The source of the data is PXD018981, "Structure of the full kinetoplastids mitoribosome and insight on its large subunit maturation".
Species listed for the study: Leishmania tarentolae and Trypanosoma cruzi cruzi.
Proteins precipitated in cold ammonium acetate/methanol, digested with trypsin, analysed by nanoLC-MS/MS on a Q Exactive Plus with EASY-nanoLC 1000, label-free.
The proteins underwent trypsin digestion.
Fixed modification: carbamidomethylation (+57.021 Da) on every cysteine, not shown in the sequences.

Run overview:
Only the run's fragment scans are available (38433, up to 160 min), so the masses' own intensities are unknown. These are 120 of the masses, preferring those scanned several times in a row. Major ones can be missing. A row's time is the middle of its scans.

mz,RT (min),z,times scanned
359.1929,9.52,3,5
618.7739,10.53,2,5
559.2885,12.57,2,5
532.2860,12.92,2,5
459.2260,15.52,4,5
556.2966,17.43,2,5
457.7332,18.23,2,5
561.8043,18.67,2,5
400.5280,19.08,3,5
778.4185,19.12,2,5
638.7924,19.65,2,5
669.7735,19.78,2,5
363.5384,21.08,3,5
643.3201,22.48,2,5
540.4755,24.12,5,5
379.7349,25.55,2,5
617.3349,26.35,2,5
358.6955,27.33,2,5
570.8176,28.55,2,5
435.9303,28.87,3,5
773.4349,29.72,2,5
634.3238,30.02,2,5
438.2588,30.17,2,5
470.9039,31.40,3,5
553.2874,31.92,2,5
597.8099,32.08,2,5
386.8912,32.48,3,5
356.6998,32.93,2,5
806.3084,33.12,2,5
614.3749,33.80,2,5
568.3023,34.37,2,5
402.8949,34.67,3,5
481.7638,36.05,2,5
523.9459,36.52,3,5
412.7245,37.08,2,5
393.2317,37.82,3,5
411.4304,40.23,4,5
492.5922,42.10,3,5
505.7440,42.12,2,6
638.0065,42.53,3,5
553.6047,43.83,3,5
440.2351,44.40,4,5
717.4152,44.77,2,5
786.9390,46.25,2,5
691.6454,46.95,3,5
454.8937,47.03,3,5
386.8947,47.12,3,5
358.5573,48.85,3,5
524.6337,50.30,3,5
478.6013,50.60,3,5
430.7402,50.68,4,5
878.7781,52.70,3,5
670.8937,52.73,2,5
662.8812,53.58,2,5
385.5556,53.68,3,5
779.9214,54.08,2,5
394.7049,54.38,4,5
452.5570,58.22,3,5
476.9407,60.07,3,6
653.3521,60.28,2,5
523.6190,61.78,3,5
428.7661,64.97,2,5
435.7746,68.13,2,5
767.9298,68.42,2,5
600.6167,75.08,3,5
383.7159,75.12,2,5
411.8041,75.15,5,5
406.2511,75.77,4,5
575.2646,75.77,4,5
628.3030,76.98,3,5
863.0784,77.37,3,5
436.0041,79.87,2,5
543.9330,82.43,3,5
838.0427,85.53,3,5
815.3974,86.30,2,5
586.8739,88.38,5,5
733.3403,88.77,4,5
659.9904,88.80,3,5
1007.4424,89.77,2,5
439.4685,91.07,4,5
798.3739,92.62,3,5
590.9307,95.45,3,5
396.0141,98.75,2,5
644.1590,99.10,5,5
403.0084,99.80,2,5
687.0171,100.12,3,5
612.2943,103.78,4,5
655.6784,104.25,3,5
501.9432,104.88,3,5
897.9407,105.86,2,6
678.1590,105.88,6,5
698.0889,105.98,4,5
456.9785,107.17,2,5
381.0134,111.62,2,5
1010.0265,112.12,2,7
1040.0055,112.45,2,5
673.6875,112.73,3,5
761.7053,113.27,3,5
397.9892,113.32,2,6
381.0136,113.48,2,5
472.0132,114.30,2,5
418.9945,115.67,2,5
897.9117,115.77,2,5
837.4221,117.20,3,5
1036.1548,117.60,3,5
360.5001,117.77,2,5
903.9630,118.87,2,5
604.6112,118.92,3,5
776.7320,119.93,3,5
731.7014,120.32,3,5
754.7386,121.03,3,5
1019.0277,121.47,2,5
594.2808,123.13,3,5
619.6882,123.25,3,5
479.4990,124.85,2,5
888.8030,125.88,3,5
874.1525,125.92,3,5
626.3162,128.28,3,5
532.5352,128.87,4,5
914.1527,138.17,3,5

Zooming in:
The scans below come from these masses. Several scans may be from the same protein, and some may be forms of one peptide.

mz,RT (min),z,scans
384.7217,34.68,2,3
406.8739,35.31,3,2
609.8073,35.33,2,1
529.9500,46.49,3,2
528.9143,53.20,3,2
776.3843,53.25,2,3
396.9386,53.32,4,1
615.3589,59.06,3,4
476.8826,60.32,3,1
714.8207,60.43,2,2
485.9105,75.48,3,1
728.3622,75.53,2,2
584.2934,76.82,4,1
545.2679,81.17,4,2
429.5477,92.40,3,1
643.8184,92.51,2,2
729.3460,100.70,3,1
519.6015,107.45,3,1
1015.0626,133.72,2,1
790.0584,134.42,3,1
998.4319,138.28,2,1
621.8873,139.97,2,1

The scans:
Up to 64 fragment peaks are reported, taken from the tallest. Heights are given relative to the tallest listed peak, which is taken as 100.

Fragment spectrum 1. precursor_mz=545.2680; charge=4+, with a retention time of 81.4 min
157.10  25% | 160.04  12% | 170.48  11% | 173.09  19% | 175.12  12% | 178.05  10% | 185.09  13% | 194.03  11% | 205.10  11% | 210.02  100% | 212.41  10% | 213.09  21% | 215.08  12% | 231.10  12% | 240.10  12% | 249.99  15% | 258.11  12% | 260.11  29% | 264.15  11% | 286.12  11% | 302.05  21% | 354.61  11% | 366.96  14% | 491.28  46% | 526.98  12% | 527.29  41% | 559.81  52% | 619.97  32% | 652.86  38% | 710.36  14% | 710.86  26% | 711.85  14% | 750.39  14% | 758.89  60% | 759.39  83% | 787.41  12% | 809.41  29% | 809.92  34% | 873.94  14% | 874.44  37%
Top hit: ATMQETPDWHGRLQPPSAR
Assignment confidence: secure
Source protein: C2H2-type domain-containing protein (C3747_96g86, A0A2V2WH96, Trypanosoma cruzi)
Fragment annotation:
157.10  25% "?" | 160.04  12% "?" | 170.48  11% "?" | 173.09  19% "b2" | 175.12  12% "y1" | 178.05  10% "?" | 185.09  13% "?" | 194.03  11% "?" | 205.10  11% "?" | 210.02  100% "?" | 212.41  10% "?" | 213.09  21% "?" | 215.08  12% "?" | 231.10  12% "?" | 240.10  12% "?" | 249.99  15% "?" | 258.11  12% "?" | 260.11  29% "?" | 264.15  11% "y5 2+" | 286.12  11% "b3-H2O" | 302.05  21% "?" | 354.61  11% "?" | 366.96  14% "?" | 491.28  46% "y9 2+" | 526.98  12% "?" | 527.29  41% "y5" | 559.81  52% "y10 2+" | 619.97  32% "?" | 652.86  38% "y11 2+" | 710.36  14% "y12 2+" | 710.86  26% "?" | 711.85  14% "?" | 750.39  14% "y13-NH3 2+" | 758.89  60% "y13 2+" | 759.39  83% "y13 2+ 13C" | 787.41  12% "?" | 809.41  29% "y14 2+" | 809.92  34% "y14 2+ 13C" | 873.94  14% "y15 2+" | 874.44  37% "?"

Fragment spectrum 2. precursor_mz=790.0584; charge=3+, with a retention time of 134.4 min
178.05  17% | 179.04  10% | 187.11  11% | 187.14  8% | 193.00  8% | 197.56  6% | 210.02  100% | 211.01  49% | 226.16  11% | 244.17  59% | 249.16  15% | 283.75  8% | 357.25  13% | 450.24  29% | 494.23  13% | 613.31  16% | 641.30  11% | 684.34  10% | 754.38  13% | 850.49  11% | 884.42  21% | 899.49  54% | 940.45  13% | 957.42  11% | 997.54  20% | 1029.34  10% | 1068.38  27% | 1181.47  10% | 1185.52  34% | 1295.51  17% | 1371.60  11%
Top hit: YLQHAAAEWDWFEQHVLPK
Assignment confidence: probable
Source protein: C2H2-type domain-containing protein (C3747_96g86, A0A2V2WH96, Trypanosoma cruzi)
Fragment annotation:
178.05  17% "?" | 179.04  10% "?" | 187.11  11% "?" | 187.14  8% "?" | 193.00  8% "?" | 197.56  6% "?" | 210.02  100% "?" | 211.01  49% "?" | 226.16  11% "y2-H2O" | 244.17  59% "y2" | 249.16  15% "a2" | 283.75  8% "?" | 357.25  13% "y3" | 450.24  29% "LQHA internal" | 494.23  13% "EQHV internal" | 613.31  16% "b5" | 641.30  11% "?" | 684.34  10% "b6" | 754.38  13% "?" | 850.49  11% "y7" | 884.42  21% "b8" | 899.49  54% "?" | 940.45  13% "?" | 957.42  11% "?" | 997.54  20% "y8" | 1029.34  10% "?" | 1068.38  27% "?" | 1181.47  10% "?" | 1185.52  34% "b10" | 1295.51  17% "?" | 1371.60  11% "b11"

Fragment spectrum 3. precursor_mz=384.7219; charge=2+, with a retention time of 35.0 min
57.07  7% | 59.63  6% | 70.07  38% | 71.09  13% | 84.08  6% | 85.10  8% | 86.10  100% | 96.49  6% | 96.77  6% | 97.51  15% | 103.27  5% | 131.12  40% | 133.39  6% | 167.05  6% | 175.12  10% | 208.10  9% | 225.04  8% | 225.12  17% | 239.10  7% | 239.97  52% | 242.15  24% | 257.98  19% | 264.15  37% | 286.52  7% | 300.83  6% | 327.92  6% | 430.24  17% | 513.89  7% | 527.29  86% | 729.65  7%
Top hit: LQPPSAR
Assignment confidence: uncertain
Source protein: C2H2-type domain-containing protein (C3747_96g86, A0A2V2WH96, Trypanosoma cruzi), if the peptide is right
Fragment annotation:
57.07  7% "?" | 59.63  6% "?" | 70.07  38% "imm P" | 71.09  13% "?" | 84.08  6% "?" | 85.10  8% "?" | 86.10  100% "imm L/I" | 96.49  6% "?" | 96.77  6% "?" | 97.51  15% "?" | 103.27  5% "?" | 131.12  40% "?" | 133.39  6% "?" | 167.05  6% "?" | 175.12  10% "y1" | 208.10  9% "?" | 225.04  8% "?" | 225.12  17% "b2-NH3" | 239.10  7% "?" | 239.97  52% "?" | 242.15  24% "b2" | 257.98  19% "?" | 264.15  37% "y5 2+" | 286.52  7% "?" | 300.83  6% "?" | 327.92  6% "?" | 430.24  17% "y4" | 513.89  7% "?" | 527.29  86% "y5" | 729.65  7% "?"

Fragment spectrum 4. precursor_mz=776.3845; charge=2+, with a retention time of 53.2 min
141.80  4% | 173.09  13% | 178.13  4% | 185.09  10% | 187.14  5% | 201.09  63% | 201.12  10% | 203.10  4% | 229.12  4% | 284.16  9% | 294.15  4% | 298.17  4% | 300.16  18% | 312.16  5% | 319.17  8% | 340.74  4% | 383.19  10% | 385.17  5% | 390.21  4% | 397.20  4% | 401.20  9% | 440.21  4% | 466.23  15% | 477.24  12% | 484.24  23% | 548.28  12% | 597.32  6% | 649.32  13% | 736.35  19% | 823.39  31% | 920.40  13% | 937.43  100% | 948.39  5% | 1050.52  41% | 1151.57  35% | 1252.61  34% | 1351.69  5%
Top hit: AEVTTINSSTASASGR
Assignment confidence: secure
Source protein: C2H2-type domain-containing protein (C3747_96g86, A0A2V2WH96, Trypanosoma cruzi)
Fragment annotation:
141.80  4% "?" | 173.09  13% "a2" | 178.13  4% "?" | 185.09  10% "TT-H2O internal" | 187.14  5% "?" | 201.09  63% "b2" | 201.12  10% "VT internal" | 203.10  4% "TT internal" | 229.12  4% "EV internal" | 284.16  9% "?" | 294.15  4% "?" | 298.17  4% "?" | 300.16  18% "b3" | 312.16  5% "?" | 319.17  8% "y3" | 340.74  4% "?" | 383.19  10% "b4-H2O" | 385.17  5% "?" | 390.21  4% "y4" | 397.20  4% "?" | 401.20  9% "b4" | 440.21  4% "?" | 466.23  15% "?" | 477.24  12% "y5" | 484.24  23% "b5-H2O" | 548.28  12% "y6" | 597.32  6% "b6-H2O" | 649.32  13% "y7" | 736.35  19% "y8" | 823.39  31% "y9" | 920.40  13% "y10-NH3" | 937.43  100% "y10" | 948.39  5% "?" | 1050.52  41% "y11" | 1151.57  35% "y12" | 1252.61  34% "y13" | 1351.69  5% "y14"

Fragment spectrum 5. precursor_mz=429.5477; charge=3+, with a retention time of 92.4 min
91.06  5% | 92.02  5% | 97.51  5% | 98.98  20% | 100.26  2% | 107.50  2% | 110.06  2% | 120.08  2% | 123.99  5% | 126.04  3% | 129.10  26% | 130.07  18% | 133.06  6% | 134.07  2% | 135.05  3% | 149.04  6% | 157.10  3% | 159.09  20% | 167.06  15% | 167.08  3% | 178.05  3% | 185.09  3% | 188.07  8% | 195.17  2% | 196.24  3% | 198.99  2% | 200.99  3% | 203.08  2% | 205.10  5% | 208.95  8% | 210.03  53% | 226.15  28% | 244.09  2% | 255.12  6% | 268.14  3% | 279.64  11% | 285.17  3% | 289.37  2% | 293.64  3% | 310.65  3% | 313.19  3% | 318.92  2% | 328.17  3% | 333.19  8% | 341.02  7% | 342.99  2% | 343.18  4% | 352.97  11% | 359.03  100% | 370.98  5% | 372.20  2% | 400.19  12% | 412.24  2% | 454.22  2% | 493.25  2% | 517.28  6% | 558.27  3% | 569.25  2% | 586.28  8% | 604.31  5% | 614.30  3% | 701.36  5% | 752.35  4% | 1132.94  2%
Top hit: DQRWPSSPKW
Assignment confidence: secure
Source protein: C2H2-type domain-containing protein (C3747_96g86, A0A2V2WH96, Trypanosoma cruzi)
Fragment annotation:
91.06  5% "?" | 92.02  5% "?" | 97.51  5% "?" | 98.98  20% "?" | 100.26  2% "?" | 107.50  2% "?" | 110.06  2% "?" | 120.08  2% "?" | 123.99  5% "?" | 126.04  3% "?" | 129.10  26% "?" | 130.07  18% "?" | 133.06  6% "?" | 134.07  2% "?" | 135.05  3% "?" | 149.04  6% "?" | 157.10  3% "?" | 159.09  20% "imm W" | 167.06  15% "?" | 167.08  3% "?" | 178.05  3% "?" | 185.09  3% "?" | 188.07  8% "?" | 195.17  2% "?" | 196.24  3% "?" | 198.99  2% "?" | 200.99  3% "?" | 203.08  2% "?" | 205.10  5% "y1" | 208.95  8% "?" | 210.03  53% "?" | 226.15  28% "?" | 244.09  2% "b2" | 255.12  6% "?" | 268.14  3% "?" | 279.64  11% "?" | 285.17  3% "?" | 289.37  2% "?" | 293.64  3% "b4 2+" | 310.65  3% "?" | 313.19  3% "?" | 318.92  2% "?" | 328.17  3% "?" | 333.19  8% "y2" | 341.02  7% "?" | 342.99  2% "?" | 343.18  4% "?" | 352.97  11% "?" | 359.03  100% "?" | 370.98  5% "?" | 372.20  2% "a3" | 400.19  12% "b3" | 412.24  2% "?" | 454.22  2% "?" | 493.25  2% "?" | 517.28  6% "y4" | 558.27  3% "a4" | 569.25  2% "b4-NH3" | 586.28  8% "b4" | 604.31  5% "y5" | 614.30  3% "?" | 701.36  5% "y6" | 752.35  4% "b6-H2O" | 1132.94  2% "?"

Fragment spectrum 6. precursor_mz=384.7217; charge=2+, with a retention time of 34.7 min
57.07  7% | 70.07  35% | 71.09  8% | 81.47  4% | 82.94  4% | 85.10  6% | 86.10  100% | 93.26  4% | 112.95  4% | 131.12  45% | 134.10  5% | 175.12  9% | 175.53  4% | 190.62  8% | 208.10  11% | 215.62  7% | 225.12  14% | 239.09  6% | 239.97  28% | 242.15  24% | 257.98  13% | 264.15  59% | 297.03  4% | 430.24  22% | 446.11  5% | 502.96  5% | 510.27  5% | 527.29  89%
Top hit: LQPPSAR
Assignment confidence: uncertain
Source protein: C2H2-type domain-containing protein (C3747_96g86, A0A2V2WH96, Trypanosoma cruzi), if the peptide is right
Fragment annotation:
57.07  7% "?" | 70.07  35% "imm P" | 71.09  8% "?" | 81.47  4% "?" | 82.94  4% "?" | 85.10  6% "?" | 86.10  100% "imm L/I" | 93.26  4% "?" | 112.95  4% "?" | 131.12  45% "?" | 134.10  5% "?" | 175.12  9% "y1" | 175.53  4% "?" | 190.62  8% "?" | 208.10  11% "?" | 215.62  7% "y4 2+" | 225.12  14% "b2-NH3" | 239.09  6% "?" | 239.97  28% "?" | 242.15  24% "b2" | 257.98  13% "?" | 264.15  59% "y5 2+" | 297.03  4% "?" | 430.24  22% "y4" | 446.11  5% "?" | 502.96  5% "?" | 510.27  5% "?" | 527.29  89% "y5"

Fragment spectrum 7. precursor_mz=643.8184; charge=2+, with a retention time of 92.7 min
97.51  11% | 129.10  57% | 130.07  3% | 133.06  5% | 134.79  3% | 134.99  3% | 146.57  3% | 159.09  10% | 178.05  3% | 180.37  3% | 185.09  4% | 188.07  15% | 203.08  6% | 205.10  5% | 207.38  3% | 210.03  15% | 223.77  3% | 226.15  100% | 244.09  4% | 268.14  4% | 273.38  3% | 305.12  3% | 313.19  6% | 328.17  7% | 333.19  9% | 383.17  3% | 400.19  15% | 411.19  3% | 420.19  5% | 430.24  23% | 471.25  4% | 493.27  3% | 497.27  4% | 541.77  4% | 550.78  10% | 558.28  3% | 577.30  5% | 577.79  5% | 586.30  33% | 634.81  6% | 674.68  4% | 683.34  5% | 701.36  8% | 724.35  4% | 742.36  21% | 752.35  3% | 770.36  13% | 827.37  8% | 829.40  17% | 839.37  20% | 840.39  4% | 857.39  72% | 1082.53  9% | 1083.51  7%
Same neutral mass as scan 5, at another charge and at about the same time. Recurring here: that scan's b2, b3, y1, y2 and y6.
Top hit: DQRWPSSPKW
Assignment confidence: secure
Source protein: C2H2-type domain-containing protein (C3747_96g86, A0A2V2WH96, Trypanosoma cruzi)
Fragment annotation:
97.51  11% "?" | 129.10  57% "?" | 130.07  3% "?" | 133.06  5% "?" | 134.79  3% "?" | 134.99  3% "?" | 146.57  3% "?" | 159.09  10% "imm W" | 178.05  3% "?" | 180.37  3% "?" | 185.09  4% "PS internal" | 188.07  15% "?" | 203.08  6% "?" | 205.10  5% "y1" | 207.38  3% "?" | 210.03  15% "?" | 223.77  3% "?" | 226.15  100% "PK internal" | 244.09  4% "b2" | 268.14  4% "?" | 273.38  3% "?" | 305.12  3% "?" | 313.19  6% "?" | 328.17  7% "?" | 333.19  9% "y2" | 383.17  3% "b3-NH3" | 400.19  15% "b3" | 411.19  3% "?" | 420.19  5% "b7-H2O 2+" | 430.24  23% "y3" | 471.25  4% "QRW internal" | 493.27  3% "?" | 497.27  4% "?" | 541.77  4% "b9 2+" | 550.78  10% "?" | 558.28  3% "?" | 577.30  5% "y9-H2O 2+" | 577.79  5% "y9-NH3 2+" | 586.30  33% "y9 2+" | 634.81  6% "precursor-H2O 2+" | 674.68  4% "?" | 683.34  5% "y6-H2O" | 701.36  8% "y6" | 724.35  4% "?" | 742.36  21% "a6" | 752.35  3% "b6-H2O" | 770.36  13% "b6" | 827.37  8% "?" | 829.40  17% "a7" | 839.37  20% "b7-H2O" | 840.39  4% "?" | 857.39  72% "b7" | 1082.53  9% "b9" | 1083.51  7% "?"

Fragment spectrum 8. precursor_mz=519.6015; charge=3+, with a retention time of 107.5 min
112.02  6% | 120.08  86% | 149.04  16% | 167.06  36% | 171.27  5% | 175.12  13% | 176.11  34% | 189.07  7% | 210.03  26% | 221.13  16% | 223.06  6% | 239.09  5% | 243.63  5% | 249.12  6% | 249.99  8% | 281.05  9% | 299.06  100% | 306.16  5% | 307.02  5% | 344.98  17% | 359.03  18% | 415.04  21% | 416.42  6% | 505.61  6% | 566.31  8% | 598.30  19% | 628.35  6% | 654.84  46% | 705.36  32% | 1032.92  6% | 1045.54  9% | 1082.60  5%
Top hit: FTLTRQDEFLMR
Assignment confidence: secure
Source protein: ATP synthase, epsilon chain, putative (Tc00.1047053506945.240, Q4DX76, Trypanosoma cruzi)
Fragment annotation:
112.02  6% "?" | 120.08  86% "imm F" | 149.04  16% "?" | 167.06  36% "?" | 171.27  5% "?" | 175.12  13% "y1" | 176.11  34% "?" | 189.07  7% "?" | 210.03  26% "?" | 221.13  16% "a2" | 223.06  6% "?" | 239.09  5% "?" | 243.63  5% "?" | 249.12  6% "b2" | 249.99  8% "?" | 281.05  9% "?" | 299.06  100% "?" | 306.16  5% "y2" | 307.02  5% "?" | 344.98  17% "?" | 359.03  18% "?" | 415.04  21% "?" | 416.42  6% "?" | 505.61  6% "?" | 566.31  8% "y4" | 598.30  19% "y9 2+" | 628.35  6% "?" | 654.84  46% "y10 2+" | 705.36  32% "y11 2+" | 1032.92  6% "?" | 1045.54  9% "?" | 1082.60  5% "?"

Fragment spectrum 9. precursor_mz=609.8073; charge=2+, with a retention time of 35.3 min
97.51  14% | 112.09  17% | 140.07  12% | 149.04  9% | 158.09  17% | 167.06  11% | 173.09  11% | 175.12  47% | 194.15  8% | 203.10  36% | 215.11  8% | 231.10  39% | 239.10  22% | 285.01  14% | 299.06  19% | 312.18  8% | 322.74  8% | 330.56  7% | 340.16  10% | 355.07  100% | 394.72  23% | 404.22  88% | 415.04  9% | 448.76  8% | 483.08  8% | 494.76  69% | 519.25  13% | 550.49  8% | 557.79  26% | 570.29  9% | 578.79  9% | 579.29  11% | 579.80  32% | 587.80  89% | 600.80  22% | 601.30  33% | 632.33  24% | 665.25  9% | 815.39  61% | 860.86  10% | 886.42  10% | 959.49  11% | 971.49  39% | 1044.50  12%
Top hit: TEAERLDATGR
Assignment confidence: secure
Source protein: Uncharacterized protein (LtaPh_3427800, A0A640KTJ7, Leishmania tarentolae)
Fragment annotation:
97.51  14% "?" | 112.09  17% "imm R-NH3" | 140.07  12% "?" | 149.04  9% "?" | 158.09  17% "y1-NH3" | 167.06  11% "?" | 173.09  11% "AT internal" | 175.12  47% "y1" | 194.15  8% "?" | 203.10  36% "a2" | 215.11  8% "y2-NH3" | 231.10  39% "b2" | 239.10  22% "?" | 285.01  14% "?" | 299.06  19% "?" | 312.18  8% "?" | 322.74  8% "?" | 330.56  7% "?" | 340.16  10% "?" | 355.07  100% "?" | 394.72  23% "y7 2+" | 404.22  88% "y4" | 415.04  9% "?" | 448.76  8% "?" | 483.08  8% "?" | 494.76  69% "y9 2+" | 519.25  13% "y5" | 550.49  8% "?" | 557.79  26% "?" | 570.29  9% "?" | 578.79  9% "?" | 579.29  11% "?" | 579.80  32% "?" | 587.80  89% "?" | 600.80  22% "precursor-H2O 2+" | 601.30  33% "precursor-NH3 2+" | 632.33  24% "y6" | 665.25  9% "?" | 815.39  61% "b7" | 860.86  10% "?" | 886.42  10% "b8" | 959.49  11% "?" | 971.49  39% "y9-NH3" | 1044.50  12% "b10"

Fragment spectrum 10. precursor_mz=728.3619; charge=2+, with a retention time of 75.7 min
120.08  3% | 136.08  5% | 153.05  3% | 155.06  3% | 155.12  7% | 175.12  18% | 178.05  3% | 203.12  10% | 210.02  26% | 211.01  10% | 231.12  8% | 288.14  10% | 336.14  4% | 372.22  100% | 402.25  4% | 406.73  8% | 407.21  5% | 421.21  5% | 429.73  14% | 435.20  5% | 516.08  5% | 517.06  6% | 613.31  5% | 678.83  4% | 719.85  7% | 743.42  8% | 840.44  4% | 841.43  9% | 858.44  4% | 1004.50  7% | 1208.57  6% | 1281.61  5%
Top hit: VMGFYN(deam)GRQGAVR
Assignment confidence: secure
Source protein: Uncharacterized protein (LtaPh_0503500, A0A640K7X8, Leishmania tarentolae)
Fragment annotation:
120.08  3% "imm F" | 136.08  5% "imm Y" | 153.05  3% "?" | 155.06  3% "?" | 155.12  7% "?" | 175.12  18% "y1" | 178.05  3% "?" | 203.12  10% "a2" | 210.02  26% "?" | 211.01  10% "?" | 231.12  8% "b2" | 288.14  10% "b3" | 336.14  4% "MGF internal" | 372.22  100% "y7 2+" | 402.25  4% "y4" | 406.73  8% "?" | 407.21  5% "a4" | 421.21  5% "y8-NH3 2+" | 429.73  14% "y8 2+" | 435.20  5% "b4" | 516.08  5% "?" | 517.06  6% "?" | 613.31  5% "y11 2+" | 678.83  4% "y12 2+" | 719.85  7% "precursor-NH3 2+" | 743.42  8% "y7" | 840.44  4% "?" | 841.43  9% "y8-NH3" | 858.44  4% "y8" | 1004.50  7% "y9-NH3" | 1208.57  6% "y11-NH3" | 1281.61  5% "b12"

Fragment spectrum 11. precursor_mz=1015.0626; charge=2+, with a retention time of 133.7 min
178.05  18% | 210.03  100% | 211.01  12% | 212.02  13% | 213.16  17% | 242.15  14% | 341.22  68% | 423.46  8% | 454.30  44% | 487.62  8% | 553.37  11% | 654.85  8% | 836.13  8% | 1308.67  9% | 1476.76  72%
Top hit: IVQLVPAPLTVEFTDGTTK
Assignment confidence: probable
Source protein: ATP synthase, epsilon chain, putative (Tc00.1047053506945.240, Q4DX76, Trypanosoma cruzi)
Fragment annotation:
178.05  18% "?" | 210.03  100% "?" | 211.01  12% "?" | 212.02  13% "?" | 213.16  17% "b2" | 242.15  14% "QL internal" | 341.22  68% "b3" | 423.46  8% "?" | 454.30  44% "b4" | 487.62  8% "?" | 553.37  11% "b5" | 654.85  8% "y12 2+" | 836.13  8% "?" | 1308.67  9% "y12" | 1476.76  72% "y14"

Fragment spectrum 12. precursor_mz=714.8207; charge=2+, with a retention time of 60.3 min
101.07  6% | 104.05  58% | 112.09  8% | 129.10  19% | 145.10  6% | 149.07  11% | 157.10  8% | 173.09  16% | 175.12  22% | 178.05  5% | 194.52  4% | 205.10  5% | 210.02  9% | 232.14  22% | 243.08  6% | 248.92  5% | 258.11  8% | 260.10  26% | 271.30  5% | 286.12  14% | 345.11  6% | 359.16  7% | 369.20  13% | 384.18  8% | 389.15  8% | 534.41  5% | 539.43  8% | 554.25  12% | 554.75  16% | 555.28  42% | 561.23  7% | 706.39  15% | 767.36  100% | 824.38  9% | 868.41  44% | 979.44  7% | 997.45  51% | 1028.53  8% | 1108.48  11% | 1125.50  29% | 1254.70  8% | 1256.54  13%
Against scan 1, the neutral mass is about 749.42 Da lighter. The peaks in common include scan 1's b2 and y1. Shifted by that mass, divided by the ion's charge: that scan's y13 2+ to 384.18 (y6 2+ here).
Top hit: ATMQETPDWHGR
Assignment confidence: secure
Source protein: C2H2-type domain-containing protein (C3747_96g86, A0A2V2WH96, Trypanosoma cruzi)
Fragment annotation:
101.07  6% "imm Q" | 104.05  58% "imm M" | 112.09  8% "imm R-NH3" | 129.10  19% "?" | 145.10  6% "a2" | 149.07  11% "?" | 157.10  8% "?" | 173.09  16% "b2" | 175.12  22% "y1" | 178.05  5% "?" | 194.52  4% "?" | 205.10  5% "?" | 210.02  9% "?" | 232.14  22% "y2" | 243.08  6% "?" | 248.92  5% "?" | 258.11  8% "QE internal" | 260.10  26% "MQ internal" | 271.30  5% "?" | 286.12  14% "b3-H2O" | 345.11  6% "?" | 359.16  7% "QET internal" | 369.20  13% "y3" | 384.18  8% "y6 2+" | 389.15  8% "MQE internal" | 534.41  5% "?" | 539.43  8% "?" | 554.25  12% "y9-H2O 2+" | 554.75  16% "y9-NH3 2+" | 555.28  42% "y4" | 561.23  7% "b5" | 706.39  15% "?" | 767.36  100% "y6" | 824.38  9% "?" | 868.41  44% "y7" | 979.44  7% "y8-H2O" | 997.45  51% "y8" | 1028.53  8% "?" | 1108.48  11% "y9-NH3" | 1125.50  29% "y9" | 1254.70  8% "?" | 1256.54  13% "y10"

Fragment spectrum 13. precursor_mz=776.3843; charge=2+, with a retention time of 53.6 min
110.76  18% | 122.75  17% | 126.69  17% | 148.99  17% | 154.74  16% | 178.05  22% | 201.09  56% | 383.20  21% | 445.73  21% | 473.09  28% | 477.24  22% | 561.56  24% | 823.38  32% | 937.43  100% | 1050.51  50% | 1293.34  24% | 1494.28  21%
Same precursor as scan 4 and at about the same time. The peaks in common include scan 4's b2, y5, y9, y10 and y11.
Top hit: AEVTTINSSTASASGR
Assignment confidence: probable
Source protein: C2H2-type domain-containing protein (C3747_96g86, A0A2V2WH96, Trypanosoma cruzi)
Fragment annotation:
110.76  18% "?" | 122.75  17% "?" | 126.69  17% "?" | 148.99  17% "?" | 154.74  16% "?" | 178.05  22% "?" | 201.09  56% "b2" | 383.20  21% "b4-H2O" | 445.73  21% "?" | 473.09  28% "?" | 477.24  22% "y5" | 561.56  24% "?" | 823.38  32% "y9" | 937.43  100% "y10" | 1050.51  50% "y11" | 1293.34  24% "?" | 1494.28  21% "?"

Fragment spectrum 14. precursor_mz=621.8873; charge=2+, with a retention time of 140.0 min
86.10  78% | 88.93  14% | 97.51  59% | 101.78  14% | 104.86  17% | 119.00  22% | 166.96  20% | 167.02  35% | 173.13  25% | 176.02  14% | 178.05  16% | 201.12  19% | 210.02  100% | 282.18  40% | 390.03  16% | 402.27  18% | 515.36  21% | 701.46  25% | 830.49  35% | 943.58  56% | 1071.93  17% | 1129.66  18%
Top hit: ISVLESVIAALK
Assignment confidence: secure
Source protein: ATP synthase, epsilon chain, putative (Tc00.1047053506945.240, Q4DX76, Trypanosoma cruzi)
Fragment annotation:
86.10  78% "imm L/I" | 88.93  14% "?" | 97.51  59% "?" | 101.78  14% "?" | 104.86  17% "?" | 119.00  22% "?" | 166.96  20% "?" | 167.02  35% "?" | 173.13  25% "a2" | 176.02  14% "?" | 178.05  16% "?" | 201.12  19% "b2" | 210.02  100% "?" | 282.18  40% "b3-H2O" | 390.03  16% "?" | 402.27  18% "y4" | 515.36  21% "y5" | 701.46  25% "y7" | 830.49  35% "y8" | 943.58  56% "y9" | 1071.93  17% "?" | 1129.66  18% "?"

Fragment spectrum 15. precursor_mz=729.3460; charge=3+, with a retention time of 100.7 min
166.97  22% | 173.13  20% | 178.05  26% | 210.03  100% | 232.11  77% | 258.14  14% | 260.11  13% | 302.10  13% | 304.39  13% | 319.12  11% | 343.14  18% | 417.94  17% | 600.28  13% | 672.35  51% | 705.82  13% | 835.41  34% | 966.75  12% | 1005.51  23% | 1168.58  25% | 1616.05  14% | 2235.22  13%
Top hit: CVTVTGVN(deam)GEYGIYPGHAYK
Assignment confidence: probable
Source protein: ATP synthase, epsilon chain, putative (Tc00.1047053506945.240, Q4DX76, Trypanosoma cruzi)
Fragment annotation:
166.97  22% "?" | 173.13  20% "?" | 178.05  26% "?" | 210.03  100% "?" | 232.11  77% "a2" | 258.14  14% "VTG internal" | 260.11  13% "b2" | 302.10  13% "N(deam)GE internal" | 304.39  13% "?" | 319.12  11% "?" | 343.14  18% "b3-H2O" | 417.94  17% "?" | 600.28  13% "b6-H2O" | 672.35  51% "y6" | 705.82  13% "?" | 835.41  34% "y7" | 966.75  12% "?" | 1005.51  23% "y9" | 1168.58  25% "y10" | 1616.05  14% "?" | 2235.22  13% "?"

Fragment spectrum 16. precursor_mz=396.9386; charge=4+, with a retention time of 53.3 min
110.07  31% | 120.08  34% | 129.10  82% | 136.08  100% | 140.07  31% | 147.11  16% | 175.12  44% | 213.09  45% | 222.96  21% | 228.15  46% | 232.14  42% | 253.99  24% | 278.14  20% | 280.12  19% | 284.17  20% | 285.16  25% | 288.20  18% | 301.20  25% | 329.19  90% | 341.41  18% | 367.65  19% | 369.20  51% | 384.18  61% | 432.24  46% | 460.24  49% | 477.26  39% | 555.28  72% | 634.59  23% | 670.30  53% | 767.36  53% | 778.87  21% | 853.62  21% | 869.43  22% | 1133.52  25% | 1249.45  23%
Against scan 12, the neutral mass is about 156.10 Da heavier. Recurring here: scan 12's y1, y2, y3, y4, y6 and y6 2+. Moved by the same mass: scan 12's b2 to 329.19 (b3 here).
Top hit: RATMQETPDWHGR
Assignment confidence: secure
Source protein: C2H2-type domain-containing protein (C3747_96g86, A0A2V2WH96, Trypanosoma cruzi)
Fragment annotation:
110.07  31% "imm H" | 120.08  34% "?" | 129.10  82% "?" | 136.08  100% "?" | 140.07  31% "?" | 147.11  16% "?" | 175.12  44% "y1" | 213.09  45% "PD internal" | 222.96  21% "?" | 228.15  46% "b2" | 232.14  42% "y2" | 253.99  24% "?" | 278.14  20% "y4 2+" | 280.12  19% "?" | 284.17  20% "?" | 285.16  25% "?" | 288.20  18% "?" | 301.20  25% "a3" | 329.19  90% "b3" | 341.41  18% "?" | 367.65  19% "?" | 369.20  51% "y3" | 384.18  61% "y6 2+" | 432.24  46% "a4" | 460.24  49% "b4" | 477.26  39% "?" | 555.28  72% "y4" | 634.59  23% "?" | 670.30  53% "y5" | 767.36  53% "y6" | 778.87  21% "?" | 853.62  21% "?" | 869.43  22% "?" | 1133.52  25% "?" | 1249.45  23% "?"

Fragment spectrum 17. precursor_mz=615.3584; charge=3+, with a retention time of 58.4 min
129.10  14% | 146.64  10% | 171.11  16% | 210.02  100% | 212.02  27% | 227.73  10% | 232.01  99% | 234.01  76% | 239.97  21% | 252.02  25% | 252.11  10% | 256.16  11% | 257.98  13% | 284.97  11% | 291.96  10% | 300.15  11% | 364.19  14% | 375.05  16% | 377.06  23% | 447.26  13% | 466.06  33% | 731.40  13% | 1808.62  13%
Top hit: no confident match

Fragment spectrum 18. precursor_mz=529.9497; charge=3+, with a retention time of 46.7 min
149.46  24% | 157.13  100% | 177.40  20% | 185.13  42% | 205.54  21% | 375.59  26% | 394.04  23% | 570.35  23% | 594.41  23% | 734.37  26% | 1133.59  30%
Top hit: ALAAQQASLGSAKDEK
Assignment confidence: uncertain
Source protein: ATP synthase, epsilon chain, putative (Tc00.1047053506945.240, Q4DX76, Trypanosoma cruzi), if the peptide is right
Fragment annotation:
149.46  24% "?" | 157.13  100% "a2" | 177.40  20% "?" | 185.13  42% "b2" | 205.54  21% "?" | 375.59  26% "?" | 394.04  23% "?" | 570.35  23% "?" | 594.41  23% "?" | 734.37  26% "y7" | 1133.59  30% "y11"

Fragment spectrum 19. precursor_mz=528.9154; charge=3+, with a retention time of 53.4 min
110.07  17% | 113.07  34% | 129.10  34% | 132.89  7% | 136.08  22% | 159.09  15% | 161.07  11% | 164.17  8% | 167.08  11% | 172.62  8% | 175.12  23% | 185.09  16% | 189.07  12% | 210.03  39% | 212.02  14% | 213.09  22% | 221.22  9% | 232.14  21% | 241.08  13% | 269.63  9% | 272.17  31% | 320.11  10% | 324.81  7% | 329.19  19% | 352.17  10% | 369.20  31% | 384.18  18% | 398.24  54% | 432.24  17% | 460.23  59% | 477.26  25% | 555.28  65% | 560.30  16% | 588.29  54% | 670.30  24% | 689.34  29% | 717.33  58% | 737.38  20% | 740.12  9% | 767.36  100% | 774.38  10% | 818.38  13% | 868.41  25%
Same neutral mass as scan 16, at another charge and at about the same time. Recurring here: scan 16's b4, y1, y2, y3, y4, y5, y6 and y6 2+.
Top hit: RATMQETPDWHGR
Assignment confidence: secure
Source protein: C2H2-type domain-containing protein (C3747_96g86, A0A2V2WH96, Trypanosoma cruzi)
Fragment annotation:
110.07  17% "imm H" | 113.07  34% "?" | 129.10  34% "?" | 132.89  7% "?" | 136.08  22% "?" | 159.09  15% "imm W" | 161.07  11% "?" | 164.17  8% "?" | 167.08  11% "?" | 172.62  8% "?" | 175.12  23% "y1" | 185.09  16% "PD-CO internal" | 189.07  12% "?" | 210.03  39% "?" | 212.02  14% "?" | 213.09  22% "PD internal" | 221.22  9% "?" | 232.14  21% "y2" | 241.08  13% "?" | 269.63  9% "y4-NH3 2+" | 272.17  31% "?" | 320.11  10% "?" | 324.81  7% "?" | 329.19  19% "b3" | 352.17  10% "y3-NH3" | 369.20  31% "y3" | 384.18  18% "y6 2+" | 398.24  54% "?" | 432.24  17% "a4" | 460.23  59% "b4" | 477.26  25% "?" | 555.28  65% "y4" | 560.30  16% "a5" | 588.29  54% "b5" | 670.30  24% "y5" | 689.34  29% "a6" | 717.33  58% "b6" | 737.38  20% "?" | 740.12  9% "?" | 767.36  100% "y6" | 774.38  10% "?" | 818.38  13% "b7" | 868.41  25% "y7"

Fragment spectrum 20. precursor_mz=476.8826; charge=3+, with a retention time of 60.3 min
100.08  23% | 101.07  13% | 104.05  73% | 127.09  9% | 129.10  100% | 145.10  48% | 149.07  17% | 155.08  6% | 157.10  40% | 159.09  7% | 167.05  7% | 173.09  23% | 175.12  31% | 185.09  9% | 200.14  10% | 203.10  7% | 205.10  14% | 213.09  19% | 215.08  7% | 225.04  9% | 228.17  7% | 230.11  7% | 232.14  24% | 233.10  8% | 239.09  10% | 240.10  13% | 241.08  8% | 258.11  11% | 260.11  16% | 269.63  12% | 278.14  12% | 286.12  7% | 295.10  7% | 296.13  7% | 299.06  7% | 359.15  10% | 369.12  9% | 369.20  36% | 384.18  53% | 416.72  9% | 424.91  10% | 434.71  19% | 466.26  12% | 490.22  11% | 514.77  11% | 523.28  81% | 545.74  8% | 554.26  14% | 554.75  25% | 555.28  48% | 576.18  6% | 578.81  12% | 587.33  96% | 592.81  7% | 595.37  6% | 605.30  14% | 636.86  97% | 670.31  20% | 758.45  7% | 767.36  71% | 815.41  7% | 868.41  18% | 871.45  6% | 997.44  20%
Same neutral mass as scan 12, at another charge and at about the same time. The peaks in common include that scan's y1, y2, y3, y4, y6, y6 2+, y7 and y8.
Top hit: ATMQETPDWHGR
Assignment confidence: secure
Source protein: C2H2-type domain-containing protein (C3747_96g86, A0A2V2WH96, Trypanosoma cruzi)
Fragment annotation:
100.08  23% "?" | 101.07  13% "imm Q" | 104.05  73% "imm M" | 127.09  9% "?" | 129.10  100% "?" | 145.10  48% "a2" | 149.07  17% "?" | 155.08  6% "b2-H2O" | 157.10  40% "?" | 159.09  7% "imm W" | 167.05  7% "?" | 173.09  23% "b2" | 175.12  31% "y1" | 185.09  9% "PD-CO internal" | 200.14  10% "?" | 203.10  7% "?" | 205.10  14% "TM-CO internal" | 213.09  19% "PD internal" | 215.08  7% "TM-H2O internal" | 225.04  9% "?" | 228.17  7% "?" | 230.11  7% "QE-CO internal" | 232.14  24% "y2" | 233.10  8% "TM internal" | 239.09  10% "?" | 240.10  13% "QE-H2O internal" | 241.08  8% "?" | 258.11  11% "QE internal" | 260.11  16% "MQ internal" | 269.63  12% "y4-NH3 2+" | 278.14  12% "y4 2+" | 286.12  7% "b3-H2O" | 295.10  7% "?" | 296.13  7% "?" | 299.06  7% "?" | 359.15  10% "QET internal" | 369.12  9% "?" | 369.20  36% "y3" | 384.18  53% "y6 2+" | 416.72  9% "?" | 424.91  10% "?" | 434.71  19% "y7 2+" | 466.26  12% "?" | 490.22  11% "y8-H2O 2+" | 514.77  11% "?" | 523.28  81% "?" | 545.74  8% "?" | 554.26  14% "y9-H2O 2+" | 554.75  25% "y9-NH3 2+" | 555.28  48% "y4" | 576.18  6% "?" | 578.81  12% "?" | 587.33  96% "?" | 592.81  7% "?" | 595.37  6% "?" | 605.30  14% "?" | 636.86  97% "?" | 670.31  20% "y5" | 758.45  7% "?" | 767.36  71% "y6" | 815.41  7% "?" | 868.41  18% "y7" | 871.45  6% "?" | 997.44  20% "y8"

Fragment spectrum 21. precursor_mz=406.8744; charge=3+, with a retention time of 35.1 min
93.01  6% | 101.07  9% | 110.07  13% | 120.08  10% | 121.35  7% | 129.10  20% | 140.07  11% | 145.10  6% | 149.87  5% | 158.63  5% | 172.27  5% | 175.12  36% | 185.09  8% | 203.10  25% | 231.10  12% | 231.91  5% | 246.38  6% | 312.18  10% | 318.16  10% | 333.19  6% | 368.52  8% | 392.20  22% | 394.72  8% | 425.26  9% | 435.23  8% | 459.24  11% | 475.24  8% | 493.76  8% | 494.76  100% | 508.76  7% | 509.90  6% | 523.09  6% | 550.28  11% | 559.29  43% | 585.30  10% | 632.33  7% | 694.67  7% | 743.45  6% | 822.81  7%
The same neutral mass as scan 9, in a different charge state and at about the same time. Shared peaks include that scan's b2, y1, y6, y7 2+ and y9 2+.
Top hit: TEAERLDATGR
Assignment confidence: secure
Source protein: Uncharacterized protein (LtaPh_3427800, A0A640KTJ7, Leishmania tarentolae)
Fragment annotation:
93.01  6% "?" | 101.07  9% "?" | 110.07  13% "?" | 120.08  10% "?" | 121.35  7% "?" | 129.10  20% "?" | 140.07  11% "?" | 145.10  6% "?" | 149.87  5% "?" | 158.63  5% "?" | 172.27  5% "?" | 175.12  36% "y1" | 185.09  8% "?" | 203.10  25% "a2" | 231.10  12% "b2" | 231.91  5% "?" | 246.38  6% "?" | 312.18  10% "?" | 318.16  10% "?" | 333.19  6% "y3" | 368.52  8% "?" | 392.20  22% "?" | 394.72  8% "y7 2+" | 425.26  9% "?" | 435.23  8% "?" | 459.24  11% "y8 2+" | 475.24  8% "?" | 493.76  8% "?" | 494.76  100% "y9 2+" | 508.76  7% "?" | 509.90  6% "?" | 523.09  6% "?" | 550.28  11% "y10-H2O 2+" | 559.29  43% "y10 2+" | 585.30  10% "?" | 632.33  7% "y6" | 694.67  7% "?" | 743.45  6% "?" | 822.81  7% "?"

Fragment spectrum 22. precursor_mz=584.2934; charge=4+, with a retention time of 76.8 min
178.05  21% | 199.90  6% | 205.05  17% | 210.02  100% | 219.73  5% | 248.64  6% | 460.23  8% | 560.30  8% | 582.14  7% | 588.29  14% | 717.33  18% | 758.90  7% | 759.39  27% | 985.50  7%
Compared with scan 19, this peptide measures about 749.42 Da heavier. The peaks in common include scan 19's b4, b5 and b6. Shifted by that mass, divided by the ion's charge: that scan's y6 2+ to 758.90 (y13 2+ here).
Top hit: RATMQETPDWHGRLQPPSAR
Assignment confidence: uncertain
Source protein: C2H2-type domain-containing protein (C3747_96g86, A0A2V2WH96, Trypanosoma cruzi), if the peptide is right
Fragment annotation:
178.05  21% "?" | 199.90  6% "?" | 205.05  17% "?" | 210.02  100% "?" | 219.73  5% "?" | 248.64  6% "?" | 460.23  8% "b4" | 560.30  8% "?" | 582.14  7% "?" | 588.29  14% "b5" | 717.33  18% "b6" | 758.90  7% "y13 2+" | 759.39  27% "?" | 985.50  7% "?"

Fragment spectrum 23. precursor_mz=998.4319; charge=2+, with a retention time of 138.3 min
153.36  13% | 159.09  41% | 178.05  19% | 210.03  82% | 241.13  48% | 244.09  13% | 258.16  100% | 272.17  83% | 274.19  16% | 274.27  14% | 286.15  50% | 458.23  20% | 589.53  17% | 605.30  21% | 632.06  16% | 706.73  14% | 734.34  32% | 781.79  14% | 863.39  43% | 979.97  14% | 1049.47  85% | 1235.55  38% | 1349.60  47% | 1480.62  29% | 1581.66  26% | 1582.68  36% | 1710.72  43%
Top hit: WVETMNWWEEFGEPR
Assignment confidence: probable
Source protein: C2H2-type domain-containing protein (C3747_96g86, A0A2V2WH96, Trypanosoma cruzi)
Fragment annotation:
153.36  13% "?" | 159.09  41% "imm W" | 178.05  19% "?" | 210.03  82% "?" | 241.13  48% "?" | 244.09  13% "?" | 258.16  100% "a2" | 272.17  83% "y2" | 274.19  16% "?" | 274.27  14% "?" | 286.15  50% "b2" | 458.23  20% "y4" | 589.53  17% "?" | 605.30  21% "y5" | 632.06  16% "?" | 706.73  14% "?" | 734.34  32% "y6" | 781.79  14% "?" | 863.39  43% "y7" | 979.97  14% "?" | 1049.47  85% "y8" | 1235.55  38% "y9" | 1349.60  47% "y10" | 1480.62  29% "y11" | 1581.66  26% "?" | 1582.68  36% "?" | 1710.72  43% "y13"

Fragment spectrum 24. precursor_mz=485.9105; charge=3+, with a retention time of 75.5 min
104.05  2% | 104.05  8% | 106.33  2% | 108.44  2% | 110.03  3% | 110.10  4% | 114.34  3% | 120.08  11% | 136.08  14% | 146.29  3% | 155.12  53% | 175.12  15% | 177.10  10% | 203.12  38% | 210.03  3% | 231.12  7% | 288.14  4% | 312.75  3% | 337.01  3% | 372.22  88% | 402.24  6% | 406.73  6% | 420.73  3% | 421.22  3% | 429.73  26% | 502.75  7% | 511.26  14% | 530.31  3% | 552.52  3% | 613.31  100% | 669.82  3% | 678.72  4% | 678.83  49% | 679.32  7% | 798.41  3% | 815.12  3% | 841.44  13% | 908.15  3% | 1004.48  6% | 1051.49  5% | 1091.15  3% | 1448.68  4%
The same neutral mass as scan 10, in a different charge state and at about the same time. Shared peaks include that scan's b2, b3, y1, y4, y7 2+, y8 2+, y11 2+ and y12 2+.
Top hit: VMGFYN(deam)GRQGAVR
Assignment confidence: secure
Source protein: Uncharacterized protein (LtaPh_0503500, A0A640K7X8, Leishmania tarentolae)
Fragment annotation:
104.05  2% "?" | 104.05  8% "imm M" | 106.33  2% "?" | 108.44  2% "?" | 110.03  3% "?" | 110.10  4% "?" | 114.34  3% "?" | 120.08  11% "imm F" | 136.08  14% "imm Y" | 146.29  3% "?" | 155.12  53% "?" | 175.12  15% "y1" | 177.10  10% "?" | 203.12  38% "a2" | 210.03  3% "?" | 231.12  7% "b2" | 288.14  4% "b3" | 312.75  3% "?" | 337.01  3% "?" | 372.22  88% "y7 2+" | 402.24  6% "y4" | 406.73  6% "?" | 420.73  3% "?" | 421.22  3% "y8-NH3 2+" | 429.73  26% "y8 2+" | 502.75  7% "y9-NH3 2+" | 511.26  14% "y9 2+" | 530.31  3% "y5" | 552.52  3% "?" | 613.31  100% "y11 2+" | 669.82  3% "?" | 678.72  4% "?" | 678.83  49% "y12 2+" | 679.32  7% "?" | 798.41  3% "?" | 815.12  3% "?" | 841.44  13% "y8-NH3" | 908.15  3% "?" | 1004.48  6% "y9-NH3" | 1051.49  5% "?" | 1091.15  3% "?" | 1448.68  4% "?"

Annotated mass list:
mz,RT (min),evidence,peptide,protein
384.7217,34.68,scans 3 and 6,LQPPSAR (only a guess),"C2H2-type domain-containing protein (A0A2V2WH96), if the peptide is right"
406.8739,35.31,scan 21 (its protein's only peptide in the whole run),TEAERLDATGR,Uncharacterized protein (A0A640KTJ7) (rests on one peptide)
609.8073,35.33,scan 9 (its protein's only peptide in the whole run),TEAERLDATGR,Uncharacterized protein (A0A640KTJ7) (rests on one peptide)
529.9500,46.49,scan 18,ALAAQQASLGSAKDEK (uncertain),"ATP synthase, epsilon chain, putative (Q4DX76), if the peptide is right"
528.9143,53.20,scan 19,RATMQETPDWHGR,C2H2-type domain-containing protein (A0A2V2WH96)
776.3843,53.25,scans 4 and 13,AEVTTINSSTASASGR,C2H2-type domain-containing protein (A0A2V2WH96)
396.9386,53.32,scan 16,RATMQETPDWHGR,C2H2-type domain-containing protein (A0A2V2WH96)
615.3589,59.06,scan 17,unknown,-
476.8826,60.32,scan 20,ATMQETPDWHGR,C2H2-type domain-containing protein (A0A2V2WH96)
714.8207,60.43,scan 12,ATMQETPDWHGR,C2H2-type domain-containing protein (A0A2V2WH96)
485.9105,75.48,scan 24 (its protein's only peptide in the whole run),VMGFYN(deam)GRQGAVR,Uncharacterized protein (A0A640K7X8) (rests on one peptide)
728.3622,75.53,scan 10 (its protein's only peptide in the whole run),VMGFYN(deam)GRQGAVR,Uncharacterized protein (A0A640K7X8) (rests on one peptide)
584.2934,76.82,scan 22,RATMQETPDWHGRLQPPSAR (uncertain),"C2H2-type domain-containing protein (A0A2V2WH96), if the peptide is right"
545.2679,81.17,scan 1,ATMQETPDWHGRLQPPSAR,C2H2-type domain-containing protein (A0A2V2WH96)
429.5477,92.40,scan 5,DQRWPSSPKW,C2H2-type domain-containing protein (A0A2V2WH96)
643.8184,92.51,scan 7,DQRWPSSPKW,C2H2-type domain-containing protein (A0A2V2WH96)
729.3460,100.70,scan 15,CVTVTGVN(deam)GEYGIYPGHAYK,"ATP synthase, epsilon chain, putative (Q4DX76)"
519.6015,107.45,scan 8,FTLTRQDEFLMR,"ATP synthase, epsilon chain, putative (Q4DX76)"
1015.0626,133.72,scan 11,IVQLVPAPLTVEFTDGTTK,"ATP synthase, epsilon chain, putative (Q4DX76)"
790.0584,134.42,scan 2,YLQHAAAEWDWFEQHVLPK,C2H2-type domain-containing protein (A0A2V2WH96)
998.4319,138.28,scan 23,WVETMNWWEEFGEPR,C2H2-type domain-containing protein (A0A2V2WH96)
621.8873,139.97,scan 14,ISVLESVIAALK,"ATP synthase, epsilon chain, putative (Q4DX76)"

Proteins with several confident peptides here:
- Scans 1, 2, 4, 5, 7, 12, 13, 16, 19, 20 and 23: 7 peptides of C2H2-type domain-containing protein (C3747_96g86, A0A2V2WH96, Trypanosoma cruzi). These scans cover residues 10-25, 87-120, 138-157 and 165-174 of its 174 residues. Scans 3, 6 and 22 may belong here too.
- Scans 8, 11, 14 and 15: 4 peptides of ATP synthase, epsilon chain, putative (Tc00.1047053506945.240, Q4DX76, Trypanosoma cruzi). These scans cover residues 52-63, 69-107 and 169-180 of its 183 residues. Scan 18 may belong here too.